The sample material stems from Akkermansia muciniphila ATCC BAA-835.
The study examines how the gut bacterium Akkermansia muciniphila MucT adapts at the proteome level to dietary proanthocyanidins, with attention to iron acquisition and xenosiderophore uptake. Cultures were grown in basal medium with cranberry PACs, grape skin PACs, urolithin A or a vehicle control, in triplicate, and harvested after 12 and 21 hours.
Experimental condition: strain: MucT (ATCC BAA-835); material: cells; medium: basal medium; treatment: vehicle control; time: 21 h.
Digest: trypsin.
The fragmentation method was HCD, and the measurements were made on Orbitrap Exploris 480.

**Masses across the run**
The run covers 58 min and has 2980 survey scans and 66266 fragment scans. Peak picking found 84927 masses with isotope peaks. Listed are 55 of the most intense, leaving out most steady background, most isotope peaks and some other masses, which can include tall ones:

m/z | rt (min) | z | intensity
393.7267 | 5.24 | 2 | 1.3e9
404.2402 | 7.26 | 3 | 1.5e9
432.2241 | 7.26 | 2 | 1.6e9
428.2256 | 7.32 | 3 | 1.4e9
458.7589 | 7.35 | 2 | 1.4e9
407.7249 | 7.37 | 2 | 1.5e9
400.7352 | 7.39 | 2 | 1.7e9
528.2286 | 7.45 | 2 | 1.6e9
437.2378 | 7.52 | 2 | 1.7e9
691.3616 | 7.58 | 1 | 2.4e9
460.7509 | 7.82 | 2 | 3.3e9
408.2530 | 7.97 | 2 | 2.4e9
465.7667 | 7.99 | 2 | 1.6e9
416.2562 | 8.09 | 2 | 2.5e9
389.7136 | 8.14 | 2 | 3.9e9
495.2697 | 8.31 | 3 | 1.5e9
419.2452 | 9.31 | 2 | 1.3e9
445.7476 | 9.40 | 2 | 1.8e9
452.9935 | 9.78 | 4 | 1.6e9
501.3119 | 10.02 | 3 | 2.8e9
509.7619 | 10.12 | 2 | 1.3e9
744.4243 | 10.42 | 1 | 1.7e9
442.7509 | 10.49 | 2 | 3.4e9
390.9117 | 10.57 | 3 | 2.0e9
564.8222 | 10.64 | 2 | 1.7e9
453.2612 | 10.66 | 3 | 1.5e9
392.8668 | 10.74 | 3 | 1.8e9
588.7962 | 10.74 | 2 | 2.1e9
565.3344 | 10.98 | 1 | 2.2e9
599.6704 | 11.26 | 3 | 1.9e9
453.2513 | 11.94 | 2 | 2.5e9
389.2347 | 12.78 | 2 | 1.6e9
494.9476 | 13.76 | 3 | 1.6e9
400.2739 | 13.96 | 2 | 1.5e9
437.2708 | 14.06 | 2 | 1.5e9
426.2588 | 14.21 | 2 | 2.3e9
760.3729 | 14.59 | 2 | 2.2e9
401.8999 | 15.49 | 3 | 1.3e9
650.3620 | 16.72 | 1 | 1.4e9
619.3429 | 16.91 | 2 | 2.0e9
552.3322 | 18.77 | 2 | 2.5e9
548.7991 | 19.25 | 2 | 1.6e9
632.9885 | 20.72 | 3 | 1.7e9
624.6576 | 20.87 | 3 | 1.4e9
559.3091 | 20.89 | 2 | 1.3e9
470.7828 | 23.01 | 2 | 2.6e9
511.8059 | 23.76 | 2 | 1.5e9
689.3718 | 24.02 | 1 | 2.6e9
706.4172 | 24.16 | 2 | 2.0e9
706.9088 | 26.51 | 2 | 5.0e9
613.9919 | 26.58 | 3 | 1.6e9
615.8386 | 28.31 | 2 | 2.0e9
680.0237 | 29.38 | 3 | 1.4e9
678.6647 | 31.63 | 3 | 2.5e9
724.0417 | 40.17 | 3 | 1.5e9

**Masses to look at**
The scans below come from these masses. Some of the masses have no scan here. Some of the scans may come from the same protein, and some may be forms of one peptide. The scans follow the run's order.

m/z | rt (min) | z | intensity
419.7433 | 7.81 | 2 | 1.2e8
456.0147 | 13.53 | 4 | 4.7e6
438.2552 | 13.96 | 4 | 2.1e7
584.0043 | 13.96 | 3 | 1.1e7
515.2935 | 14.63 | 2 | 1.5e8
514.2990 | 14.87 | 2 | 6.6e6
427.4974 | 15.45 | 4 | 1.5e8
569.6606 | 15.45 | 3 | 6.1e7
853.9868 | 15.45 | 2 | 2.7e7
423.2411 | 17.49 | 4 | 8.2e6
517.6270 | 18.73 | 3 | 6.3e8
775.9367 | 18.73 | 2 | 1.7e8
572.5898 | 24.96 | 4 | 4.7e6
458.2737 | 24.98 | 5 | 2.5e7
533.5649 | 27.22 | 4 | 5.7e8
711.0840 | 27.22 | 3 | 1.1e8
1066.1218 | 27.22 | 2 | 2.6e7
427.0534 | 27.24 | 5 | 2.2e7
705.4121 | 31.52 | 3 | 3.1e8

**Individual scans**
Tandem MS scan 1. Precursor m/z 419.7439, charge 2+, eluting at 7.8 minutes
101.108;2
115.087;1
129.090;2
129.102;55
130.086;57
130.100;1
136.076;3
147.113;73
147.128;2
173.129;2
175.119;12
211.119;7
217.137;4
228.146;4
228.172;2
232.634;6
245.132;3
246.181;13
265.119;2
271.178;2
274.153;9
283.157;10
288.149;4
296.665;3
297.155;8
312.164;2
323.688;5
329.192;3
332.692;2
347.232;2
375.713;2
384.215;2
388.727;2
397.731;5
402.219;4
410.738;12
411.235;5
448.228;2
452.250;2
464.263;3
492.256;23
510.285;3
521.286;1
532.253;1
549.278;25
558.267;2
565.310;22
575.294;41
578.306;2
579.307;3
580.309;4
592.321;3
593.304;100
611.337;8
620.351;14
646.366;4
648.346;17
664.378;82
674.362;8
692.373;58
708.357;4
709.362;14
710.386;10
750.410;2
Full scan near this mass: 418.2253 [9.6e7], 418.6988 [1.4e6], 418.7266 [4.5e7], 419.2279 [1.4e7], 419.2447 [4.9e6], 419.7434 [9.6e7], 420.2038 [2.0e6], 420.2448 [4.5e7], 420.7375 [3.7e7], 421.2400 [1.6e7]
Proposed sequence: ARTYTVK
Confidence: confident
Source protein: Peptidoglycan-binding LysM (Amuc_0821, B2UQB9)
Peak identities: K immonium = 101.108 | y1-18 = 129.102 | y1-17 = 130.086 | Y immonium = 136.076 | y1 = 147.113 | b2-17 = 211.119 | b2 = 228.146 | y2-18 = 228.172 | y2 = 246.181 | internal-TY = 265.119 | b5-18(2+) = 288.149 | b5(2+) = 297.155 | b3-17 = 312.164 | b3 = 329.192 | y3 = 347.232 | y6-17(2+) = 375.713 | precursor-18(2+) = 410.738 | a4 = 464.263 | b4 = 492.256 | a5 = 565.310 | b5-18 = 575.294 | b5 = 593.304 | y5 = 611.337 | a6 = 664.378 | b6-18 = 674.362 | b6 = 692.373 | y6-17 = 750.410

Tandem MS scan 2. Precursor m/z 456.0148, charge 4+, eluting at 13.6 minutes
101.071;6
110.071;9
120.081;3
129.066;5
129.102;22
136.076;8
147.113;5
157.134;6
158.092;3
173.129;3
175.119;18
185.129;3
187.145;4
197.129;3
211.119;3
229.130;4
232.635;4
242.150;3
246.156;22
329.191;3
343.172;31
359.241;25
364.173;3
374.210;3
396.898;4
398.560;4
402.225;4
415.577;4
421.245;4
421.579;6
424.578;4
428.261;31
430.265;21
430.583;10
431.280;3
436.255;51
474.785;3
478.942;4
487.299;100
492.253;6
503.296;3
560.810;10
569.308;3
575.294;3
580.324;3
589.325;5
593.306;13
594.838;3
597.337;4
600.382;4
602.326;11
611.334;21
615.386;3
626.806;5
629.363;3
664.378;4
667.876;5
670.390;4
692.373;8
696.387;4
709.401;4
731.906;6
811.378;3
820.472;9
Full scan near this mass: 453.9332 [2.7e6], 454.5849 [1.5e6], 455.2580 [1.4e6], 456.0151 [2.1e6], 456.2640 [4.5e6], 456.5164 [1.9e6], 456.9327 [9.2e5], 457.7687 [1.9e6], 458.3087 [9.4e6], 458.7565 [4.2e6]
Against scan 1, this peptide measures about 982.56 Da heavier. Recurring here: scan 1's b3, b4, b5 and b6.
Proposed sequence: ARTYTVKKGDTLGAIAR
Confidence: confident
Source protein: Peptidoglycan-binding LysM (Amuc_0821, B2UQB9)
Peak identities: internal-GA-28 = 101.071 | internal-GA = 129.066 | Y immonium = 136.076 | internal-AI-28 = 157.134 | y1-17 = 158.092 | y1 = 175.119 | internal-AI = 185.129 | b2-17 = 211.119 | y2-17 = 229.130 | internal-LGA = 242.150 | y2 = 246.156 | b3 = 329.191 | y3 = 359.241 | b10(3+) = 374.210 | b7-17(2+) = 402.225 | b8(2+) = 474.785 | y5 = 487.299 | b4 = 492.253 | b9(2+) = 503.296 | b10(2+) = 560.810 | b5-18 = 575.294 | b5 = 593.306 | y6 = 600.382 | b11-18(2+) = 602.326 | b11(2+) = 611.334 | a6 = 664.378 | b12(2+) = 667.876 | b6 = 692.373 | b13(2+) = 696.387 | b14(2+) = 731.906 | b7 = 820.472

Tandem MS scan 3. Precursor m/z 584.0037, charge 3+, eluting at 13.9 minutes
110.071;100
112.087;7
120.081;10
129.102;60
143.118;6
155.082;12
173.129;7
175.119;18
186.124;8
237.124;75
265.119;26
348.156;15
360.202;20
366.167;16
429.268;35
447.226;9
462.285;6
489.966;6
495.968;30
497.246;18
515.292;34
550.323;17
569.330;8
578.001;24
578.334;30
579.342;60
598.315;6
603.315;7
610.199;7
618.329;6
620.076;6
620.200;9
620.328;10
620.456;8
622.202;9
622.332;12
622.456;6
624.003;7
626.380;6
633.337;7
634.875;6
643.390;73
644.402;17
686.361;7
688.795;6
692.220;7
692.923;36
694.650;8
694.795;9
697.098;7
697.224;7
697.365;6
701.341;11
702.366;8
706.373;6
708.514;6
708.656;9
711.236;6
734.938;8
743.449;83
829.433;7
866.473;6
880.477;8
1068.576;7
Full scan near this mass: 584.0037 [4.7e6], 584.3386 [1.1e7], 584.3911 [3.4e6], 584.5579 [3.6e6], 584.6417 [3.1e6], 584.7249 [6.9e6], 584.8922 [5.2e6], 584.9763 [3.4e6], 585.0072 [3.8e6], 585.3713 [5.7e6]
Proposed sequence: TYTVKKGDTLGAIARR
Confidence: confident
Source protein: Peptidoglycan-binding LysM (Amuc_0821, B2UQB9)
Peak identities: R-17 immonium = 112.087 | y1 = 175.119 | internal-KG = 186.124 | a2 = 237.124 | b2 = 265.119 | b3-18 = 348.156 | b3 = 366.167 | y8(2+) = 429.268 | b4-18 = 447.226 | y13(3+) = 462.285 | y14(3+) = 495.968 | y10(2+) = 515.292 | y15(3+) = 550.323 | precursor-18(3+) = 578.001 | precursor-17(3+) = 578.334 | y11(2+) = 579.342 | b12(2+) = 618.329 | y6-17 = 626.380 | y12-17(2+) = 634.875 | y13(2+) = 692.923 | y14-17(2+) = 734.938 | y14(2+) = 743.449

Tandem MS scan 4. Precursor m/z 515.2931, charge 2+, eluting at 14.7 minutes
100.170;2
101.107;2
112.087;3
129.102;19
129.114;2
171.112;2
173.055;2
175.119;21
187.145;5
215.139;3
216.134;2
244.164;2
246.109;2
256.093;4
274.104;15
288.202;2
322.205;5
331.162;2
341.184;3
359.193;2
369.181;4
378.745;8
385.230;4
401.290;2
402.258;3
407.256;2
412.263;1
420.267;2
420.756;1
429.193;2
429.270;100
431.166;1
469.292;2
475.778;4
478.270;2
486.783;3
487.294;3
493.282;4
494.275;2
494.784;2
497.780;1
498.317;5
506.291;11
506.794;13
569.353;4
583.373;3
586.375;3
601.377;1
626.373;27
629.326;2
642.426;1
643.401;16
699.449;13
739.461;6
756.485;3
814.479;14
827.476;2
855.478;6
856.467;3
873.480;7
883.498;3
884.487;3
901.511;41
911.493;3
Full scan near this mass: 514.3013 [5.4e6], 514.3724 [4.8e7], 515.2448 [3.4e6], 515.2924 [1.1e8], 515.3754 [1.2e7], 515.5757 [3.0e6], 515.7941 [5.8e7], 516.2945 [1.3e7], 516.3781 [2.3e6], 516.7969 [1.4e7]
Proposed sequence: GDTLGAIARR
Confidence: confident
Source protein: Peptidoglycan-binding LysM (Amuc_0821, B2UQB9)
Peak identities: R-17 immonium = 112.087 | R immonium = 129.114 | internal-LG = 171.112 | b2 = 173.055 | y1 = 175.119 | internal-TL-28 = 187.145 | internal-TL = 215.139 | a3 = 246.109 | b3-18 = 256.093 | b3 = 274.104 | y6(2+) = 322.205 | b4-18 = 369.181 | y7(2+) = 378.745 | y3-17 = 385.230 | y3 = 402.258 | y8-18(2+) = 420.267 | y8-17(2+) = 420.756 | y8(2+) = 429.270 | y9-17(2+) = 478.270 | y9(2+) = 486.783 | y4-17 = 498.317 | precursor-18(2+) = 506.291 | precursor-18(2+) M+1 = 506.794 | y5-17 = 569.353 | y5 = 586.375 | y6-17 = 626.373 | y6 = 643.401 | y7-17 = 739.461 | y7 = 756.485
Further peaks fit a co-eluting peptide: KSDGQLILR (2+), giving b2 = 216.134 | y2 = 288.202 | b3 = 331.162 | y3 = 401.290 | b6 = 629.326 | y5 = 642.426 | y6 = 699.449 | y7 = 814.479 | y8 = 901.511

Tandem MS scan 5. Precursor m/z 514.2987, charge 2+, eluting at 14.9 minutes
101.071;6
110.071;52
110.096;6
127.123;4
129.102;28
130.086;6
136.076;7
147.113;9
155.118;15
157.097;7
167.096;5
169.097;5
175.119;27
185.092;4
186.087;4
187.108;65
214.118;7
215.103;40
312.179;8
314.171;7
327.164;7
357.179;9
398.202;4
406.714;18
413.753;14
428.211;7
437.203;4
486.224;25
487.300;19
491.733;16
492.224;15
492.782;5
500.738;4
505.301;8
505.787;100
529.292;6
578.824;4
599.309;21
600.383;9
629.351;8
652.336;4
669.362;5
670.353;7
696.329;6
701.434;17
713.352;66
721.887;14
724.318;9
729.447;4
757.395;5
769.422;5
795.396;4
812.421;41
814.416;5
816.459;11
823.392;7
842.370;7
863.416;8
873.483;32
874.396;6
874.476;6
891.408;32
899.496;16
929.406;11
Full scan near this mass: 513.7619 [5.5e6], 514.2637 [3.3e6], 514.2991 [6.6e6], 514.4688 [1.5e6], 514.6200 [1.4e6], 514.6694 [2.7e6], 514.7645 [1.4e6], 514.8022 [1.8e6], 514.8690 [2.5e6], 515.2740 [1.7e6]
Proposed sequence: (+26.02)-KGDTLGAIAR
Confidence: possible
Source protein: Peptidoglycan-binding LysM (Amuc_0821, B2UQB9), if the peptide is right
Peak identities: a1 = 127.123 | b1 = 155.118 | y1 = 175.119 | b3 = 327.164 | b4 = 428.211 | y5 = 487.300 | precursor-18(2+) = 505.301 | precursor-17(2+) = 505.787 | y6 = 600.383 | b7-17 = 652.336 | b7 = 669.362 | y7 = 701.434 | y8 = 816.459 | y9 = 873.483

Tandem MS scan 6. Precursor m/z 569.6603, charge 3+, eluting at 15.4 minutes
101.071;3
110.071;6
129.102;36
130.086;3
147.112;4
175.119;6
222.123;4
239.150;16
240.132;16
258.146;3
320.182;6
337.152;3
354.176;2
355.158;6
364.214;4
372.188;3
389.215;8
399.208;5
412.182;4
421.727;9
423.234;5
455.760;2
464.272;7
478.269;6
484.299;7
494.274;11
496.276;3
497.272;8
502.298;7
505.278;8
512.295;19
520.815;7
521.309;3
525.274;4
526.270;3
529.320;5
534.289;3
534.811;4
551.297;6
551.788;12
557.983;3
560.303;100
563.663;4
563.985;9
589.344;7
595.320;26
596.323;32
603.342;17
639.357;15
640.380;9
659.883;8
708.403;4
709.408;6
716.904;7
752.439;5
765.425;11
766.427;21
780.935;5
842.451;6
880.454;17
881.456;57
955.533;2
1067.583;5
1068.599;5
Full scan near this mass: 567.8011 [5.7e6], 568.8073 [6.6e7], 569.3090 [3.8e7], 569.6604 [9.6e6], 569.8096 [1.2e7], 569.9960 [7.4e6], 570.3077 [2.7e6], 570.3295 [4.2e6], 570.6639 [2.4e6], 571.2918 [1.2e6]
Proposed sequence: RANGLKSDLIHINQK
Confidence: confident
Source protein: Peptidoglycan-binding LysM (Amuc_0821, B2UQB9)
Peak identities: Q immonium = 101.071 | H immonium = 110.071 | y1-18 = 129.102 | y1-17 = 130.086 | y1 = 147.112 | y2-17 = 258.146 | y5(2+) = 320.182 | b7(2+) = 364.214 | y3-17 = 372.188 | y3 = 389.215 | b4 = 399.208 | b8(2+) = 421.727 | b9(2+) = 478.269 | a5 = 484.299 | y4 = 502.298 | b5 = 512.295 | b10(2+) = 534.811 | precursor-17(3+) = 563.985 | y10-18(2+) = 589.344 | b11(2+) = 603.342 | y5 = 639.357 | b12(2+) = 659.883 | b7-18 = 709.408 | b13(2+) = 716.904 | y6 = 752.439 | b14(2+) = 780.935 | b8 = 842.451 | b9 = 955.533 | y9 = 1067.583
Further peaks fit a co-eluting peptide: QKDGITATFR (2+), giving y1 = 175.119 | y3 = 423.234 | y4 = 494.274 | y5 = 595.320 | y6 = 708.403 | y7 = 765.425 | y8 = 880.454

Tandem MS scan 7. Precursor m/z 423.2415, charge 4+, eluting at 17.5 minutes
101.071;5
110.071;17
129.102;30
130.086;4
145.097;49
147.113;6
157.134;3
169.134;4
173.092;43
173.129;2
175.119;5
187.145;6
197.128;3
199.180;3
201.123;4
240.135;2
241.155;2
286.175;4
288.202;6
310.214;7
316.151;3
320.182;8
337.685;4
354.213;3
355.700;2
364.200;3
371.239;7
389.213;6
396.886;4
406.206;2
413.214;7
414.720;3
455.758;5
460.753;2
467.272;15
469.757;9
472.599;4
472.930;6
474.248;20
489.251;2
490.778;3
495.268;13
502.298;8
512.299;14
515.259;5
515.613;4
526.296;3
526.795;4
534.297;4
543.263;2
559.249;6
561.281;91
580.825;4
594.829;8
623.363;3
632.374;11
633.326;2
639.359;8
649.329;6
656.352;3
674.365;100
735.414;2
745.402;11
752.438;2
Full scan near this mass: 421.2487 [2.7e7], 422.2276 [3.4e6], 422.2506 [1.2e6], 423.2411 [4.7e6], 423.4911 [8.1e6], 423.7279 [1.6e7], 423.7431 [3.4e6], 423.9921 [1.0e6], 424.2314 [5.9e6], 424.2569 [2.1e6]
Relative to scan 6, this peptide measures about 17.02 Da lighter. Shared peaks include that scan's y1, y3, y4, y5, y5(2+) and y6. Moved by the same mass, divided by the ion's charge: that scan's b5 to 495.268, b7(2+) to 355.700, b8(2+) to 413.214, b9(2+) to 469.757, b10(2+) to 526.296.
Proposed sequence: RAN(-17.03)GLKSDLIHINQK
Confidence: likely
Source protein: Peptidoglycan-binding LysM (Amuc_0821, B2UQB9), if the peptide is right
Peak identities: Q immonium = 101.071 | H immonium = 110.071 | y1-18 = 129.102 | y1-17 = 130.086 | y1 = 147.113 | y5(2+) = 320.182 | b7(2+) = 355.700 | y3 = 389.213 | b11(3+) = 396.886 | b8(2+) = 413.214 | b9-18(2+) = 460.753 | a5 = 467.272 | b9(2+) = 469.757 | b13(3+) = 472.599 | b13(3+) M+1 = 472.930 | y8(2+) = 490.778 | b5 = 495.268 | y4 = 502.298 | b10(2+) = 526.296 | b10(2+) M+1 = 526.795 | y9(2+) = 534.297 | b11(2+) = 594.829 | b6 = 623.363 | y5 = 639.359 | y6-17 = 735.414 | y6 = 752.438

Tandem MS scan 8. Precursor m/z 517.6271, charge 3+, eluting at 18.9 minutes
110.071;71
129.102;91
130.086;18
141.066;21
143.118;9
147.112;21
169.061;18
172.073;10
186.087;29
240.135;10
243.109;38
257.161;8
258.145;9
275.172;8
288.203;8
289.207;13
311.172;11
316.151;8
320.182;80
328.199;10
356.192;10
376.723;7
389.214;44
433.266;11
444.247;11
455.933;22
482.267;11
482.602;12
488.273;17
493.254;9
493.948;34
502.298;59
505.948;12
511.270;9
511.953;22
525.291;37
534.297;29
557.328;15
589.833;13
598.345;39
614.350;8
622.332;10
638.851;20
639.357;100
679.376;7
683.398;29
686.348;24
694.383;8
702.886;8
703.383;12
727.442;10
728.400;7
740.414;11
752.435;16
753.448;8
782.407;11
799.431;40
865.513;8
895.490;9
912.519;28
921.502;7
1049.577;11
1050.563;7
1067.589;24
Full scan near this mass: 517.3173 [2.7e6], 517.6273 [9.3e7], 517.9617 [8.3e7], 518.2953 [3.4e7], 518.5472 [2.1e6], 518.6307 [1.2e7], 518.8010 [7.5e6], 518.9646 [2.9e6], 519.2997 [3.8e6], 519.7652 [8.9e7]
Relative to scan 6, this peptide measures about 156.10 Da lighter. The peaks in common include scan 6's y1, y3, y4, y5, y5(2+), y6 and y9. Shifted by that mass, divided by the ion's charge: scan 6's b4 to 243.109 (b3 here), b5 to 356.192 (b4 here), b8 to 686.348 (b7 here), b9 to 799.431 (b8 here), b11(2+) to 525.291 (b10(2+) here).
Proposed sequence: ANGLKSDLIHINQK
Confidence: confident
Source protein: Peptidoglycan-binding LysM (Amuc_0821, B2UQB9)
Peak identities: H immonium = 110.071 | y1-18 = 129.102 | y1-17 = 130.086 | y1 = 147.112 | b2-17 = 169.061 | internal-NG = 172.073 | b2 = 186.087 | b3 = 243.109 | y2-18 = 257.161 | y2-17 = 258.145 | y2 = 275.172 | internal-SDL = 316.151 | y5(2+) = 320.182 | a4 = 328.199 | b4 = 356.192 | y6(2+) = 376.723 | y3 = 389.214 | y7(2+) = 433.266 | internal-LKSD = 444.247 | y12(3+) = 455.933 | y8-17(2+) = 482.267 | internal-HINQ = 493.254 | y13(3+) = 493.948 | y4 = 502.298 | precursor-17(3+) = 511.953 | b10(2+) = 525.291 | y9(2+) = 534.297 | y10-17(2+) = 589.833 | y10(2+) = 598.345 | y5-17 = 622.332 | b12(2+) = 638.851 | y5 = 639.357 | y12(2+) = 683.398 | b7 = 686.348 | b13(2+) = 702.886 | b13(2+) M+1 = 703.383 | y13(2+) = 740.414 | y6 = 752.435 | b8-17 = 782.407 | b8 = 799.431 | b9-17 = 895.490 | b9 = 912.519 | b10 = 1049.577 | y9-17 = 1050.563 | y9 = 1067.589

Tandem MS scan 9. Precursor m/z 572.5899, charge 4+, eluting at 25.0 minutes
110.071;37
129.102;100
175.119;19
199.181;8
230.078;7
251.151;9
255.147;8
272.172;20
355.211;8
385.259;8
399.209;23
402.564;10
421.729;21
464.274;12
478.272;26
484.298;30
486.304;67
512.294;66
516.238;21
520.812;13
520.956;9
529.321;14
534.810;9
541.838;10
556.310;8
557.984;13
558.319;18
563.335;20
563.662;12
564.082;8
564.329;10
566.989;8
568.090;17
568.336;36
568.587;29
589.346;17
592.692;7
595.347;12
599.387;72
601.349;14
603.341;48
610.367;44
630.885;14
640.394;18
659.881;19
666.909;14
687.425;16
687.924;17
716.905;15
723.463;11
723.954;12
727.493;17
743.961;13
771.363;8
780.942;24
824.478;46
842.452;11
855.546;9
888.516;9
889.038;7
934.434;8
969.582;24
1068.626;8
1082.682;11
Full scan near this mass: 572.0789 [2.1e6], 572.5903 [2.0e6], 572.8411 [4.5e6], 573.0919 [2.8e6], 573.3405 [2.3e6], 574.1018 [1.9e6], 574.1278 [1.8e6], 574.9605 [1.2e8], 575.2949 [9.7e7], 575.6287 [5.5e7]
Against scan 6, the neutral mass is about 580.37 Da heavier. The peaks in common include scan 6's b8, b8(2+), b9(2+), b10(2+), b11(2+), b12(2+), b13(2+) and b14(2+). Moved by the same mass, divided by the ion's charge: scan 6's y1 to 727.493 (y6 here), y3 to 969.582 (y8 here), y4 to 1082.682 (y9 here), y5(2+) to 610.367 (y10(2+) here).
Proposed sequence: RANGLKSDLIHINQKLTIPR
Confidence: confident
Source protein: Peptidoglycan-binding LysM (Amuc_0821, B2UQB9)
Peak identities: H immonium = 110.071 | y1 = 175.119 | internal-IH = 251.151 | y2-17 = 255.147 | y2 = 272.172 | b7-18(2+) = 355.211 | y3 = 385.259 | b4 = 399.209 | b11(3+) = 402.564 | b8(2+) = 421.729 | b9(2+) = 478.272 | a5 = 484.298 | y4 = 486.304 | b5 = 512.294 | b14(3+) = 520.956 | b10(2+) = 534.810 | y9(2+) = 541.838 | b15(3+) = 563.662 | precursor-18(4+) = 568.090 | precursor-17(4+) = 568.336 | precursor-17(4+) M+1 = 568.587 | y15(3+) = 592.692 | y5 = 599.387 | b16(3+) = 601.349 | b11(2+) = 603.341 | y10(2+) = 610.367 | b6 = 640.394 | b12(2+) = 659.881 | y11(2+) = 666.909 | b13(2+) = 716.905 | y12(2+) = 723.463 | y6 = 727.493 | b14(2+) = 780.942 | y14(2+) = 824.478 | b8 = 842.452 | y7 = 855.546 | y15(2+) = 888.516 | y8 = 969.582 | b10 = 1068.626 | y9 = 1082.682

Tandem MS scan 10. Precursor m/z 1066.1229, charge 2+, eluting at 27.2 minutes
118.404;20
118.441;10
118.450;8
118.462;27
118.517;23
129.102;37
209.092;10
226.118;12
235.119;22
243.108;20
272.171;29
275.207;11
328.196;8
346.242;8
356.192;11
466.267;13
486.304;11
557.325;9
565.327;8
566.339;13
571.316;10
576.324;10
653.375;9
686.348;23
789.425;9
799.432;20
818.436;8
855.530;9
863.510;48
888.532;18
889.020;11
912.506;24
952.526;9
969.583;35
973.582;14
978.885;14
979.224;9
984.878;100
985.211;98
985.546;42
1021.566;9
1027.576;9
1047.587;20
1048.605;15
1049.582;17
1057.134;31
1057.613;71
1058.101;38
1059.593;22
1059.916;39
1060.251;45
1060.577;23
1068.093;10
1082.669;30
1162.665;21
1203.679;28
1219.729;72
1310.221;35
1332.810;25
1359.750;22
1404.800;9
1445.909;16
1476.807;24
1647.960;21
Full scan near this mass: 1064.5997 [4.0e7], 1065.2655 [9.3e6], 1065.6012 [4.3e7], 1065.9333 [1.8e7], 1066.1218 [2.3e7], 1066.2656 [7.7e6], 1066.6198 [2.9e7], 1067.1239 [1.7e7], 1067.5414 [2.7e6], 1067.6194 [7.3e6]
Against scan 9, the neutral mass is about 156.10 Da lighter. The peaks in common include that scan's y2, y4, y7, y8, y9 and y15(2+). Moved by the same mass: scan 9's b4 to 243.108 (b3 here), b5 to 356.192 (b4 here), b8 to 686.348 (b7 here), b10 to 912.506 (b9 here).
Proposed sequence: ANGLKSDLIHINQKLTIPR
Confidence: confident
Source protein: Peptidoglycan-binding LysM (Amuc_0821, B2UQB9)
Peak identities: b3 = 243.108 | y2 = 272.171 | a4 = 328.196 | b4 = 356.192 | y4 = 486.304 | b6 = 571.316 | b7 = 686.348 | b8 = 799.432 | y7 = 855.530 | y15(2+) = 888.532 | b9 = 912.506 | y8 = 969.583 | y17(2+) = 973.582 | b10 = 1049.582 | precursor-18(2+) = 1057.134 | precursor-17(2+) = 1057.613 | y9 = 1082.669 | b11 = 1162.665 | y10 = 1219.729 | y11 = 1332.810 | y12 = 1445.909 | y14 = 1647.960

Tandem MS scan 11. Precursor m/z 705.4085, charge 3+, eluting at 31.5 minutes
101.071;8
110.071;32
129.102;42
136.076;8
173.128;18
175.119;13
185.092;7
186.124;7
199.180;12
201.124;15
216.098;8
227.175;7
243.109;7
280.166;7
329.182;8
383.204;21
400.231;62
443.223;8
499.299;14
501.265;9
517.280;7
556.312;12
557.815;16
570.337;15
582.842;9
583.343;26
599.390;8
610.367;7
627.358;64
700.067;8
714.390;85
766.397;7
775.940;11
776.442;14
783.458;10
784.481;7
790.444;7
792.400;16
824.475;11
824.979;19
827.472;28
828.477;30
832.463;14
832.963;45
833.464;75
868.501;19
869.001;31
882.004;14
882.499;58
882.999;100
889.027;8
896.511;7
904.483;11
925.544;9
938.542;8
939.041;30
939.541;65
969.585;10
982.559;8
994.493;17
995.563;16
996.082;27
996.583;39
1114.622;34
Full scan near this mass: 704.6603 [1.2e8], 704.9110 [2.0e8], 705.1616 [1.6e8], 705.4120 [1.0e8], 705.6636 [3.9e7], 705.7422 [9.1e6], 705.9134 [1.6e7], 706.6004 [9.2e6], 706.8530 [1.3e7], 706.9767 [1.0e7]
Proposed sequence: unidentified

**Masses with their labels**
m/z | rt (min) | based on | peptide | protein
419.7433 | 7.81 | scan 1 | ARTYTVK | Peptidoglycan-binding LysM (B2UQB9)
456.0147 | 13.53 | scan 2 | ARTYTVKKGDTLGAIAR | Peptidoglycan-binding LysM (B2UQB9)
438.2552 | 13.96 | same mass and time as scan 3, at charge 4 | TYTVKKGDTLGAIARR | Peptidoglycan-binding LysM (B2UQB9)
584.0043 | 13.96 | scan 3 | TYTVKKGDTLGAIARR | Peptidoglycan-binding LysM (B2UQB9)
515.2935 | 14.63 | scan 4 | GDTLGAIARR | Peptidoglycan-binding LysM (B2UQB9)
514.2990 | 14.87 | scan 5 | (+26.02)-KGDTLGAIAR (only a guess) | Peptidoglycan-binding LysM (B2UQB9), if the peptide is right
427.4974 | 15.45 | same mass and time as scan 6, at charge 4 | RANGLKSDLIHINQK | Peptidoglycan-binding LysM (B2UQB9)
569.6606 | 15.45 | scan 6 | RANGLKSDLIHINQK | Peptidoglycan-binding LysM (B2UQB9)
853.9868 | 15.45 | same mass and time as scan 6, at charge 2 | RANGLKSDLIHINQK | Peptidoglycan-binding LysM (B2UQB9)
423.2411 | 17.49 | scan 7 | RAN(-17.03)GLKSDLIHINQK (uncertain) | Peptidoglycan-binding LysM (B2UQB9), if the peptide is right
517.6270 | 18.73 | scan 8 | ANGLKSDLIHINQK | Peptidoglycan-binding LysM (B2UQB9)
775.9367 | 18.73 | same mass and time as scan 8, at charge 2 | ANGLKSDLIHINQK | Peptidoglycan-binding LysM (B2UQB9)
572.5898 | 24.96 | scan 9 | RANGLKSDLIHINQKLTIPR | Peptidoglycan-binding LysM (B2UQB9)
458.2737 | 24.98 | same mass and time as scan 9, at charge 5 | RANGLKSDLIHINQKLTIPR | Peptidoglycan-binding LysM (B2UQB9)
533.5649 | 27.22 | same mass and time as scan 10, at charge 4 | ANGLKSDLIHINQKLTIPR | Peptidoglycan-binding LysM (B2UQB9)
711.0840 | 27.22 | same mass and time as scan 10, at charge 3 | ANGLKSDLIHINQKLTIPR | Peptidoglycan-binding LysM (B2UQB9)
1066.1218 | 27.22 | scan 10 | ANGLKSDLIHINQKLTIPR | Peptidoglycan-binding LysM (B2UQB9)
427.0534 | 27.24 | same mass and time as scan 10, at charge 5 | ANGLKSDLIHINQKLTIPR | Peptidoglycan-binding LysM (B2UQB9)
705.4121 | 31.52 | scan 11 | unassigned | -

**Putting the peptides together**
- Scans 1, 2, 3, 4, 6, 8, 9 and 10: 8 peptides of Peptidoglycan-binding LysM (Amuc_0821, B2UQB9). These scans cover residues 116-133 and 143-162 of its 164 residues. Scans 5 and 7 may belong here too.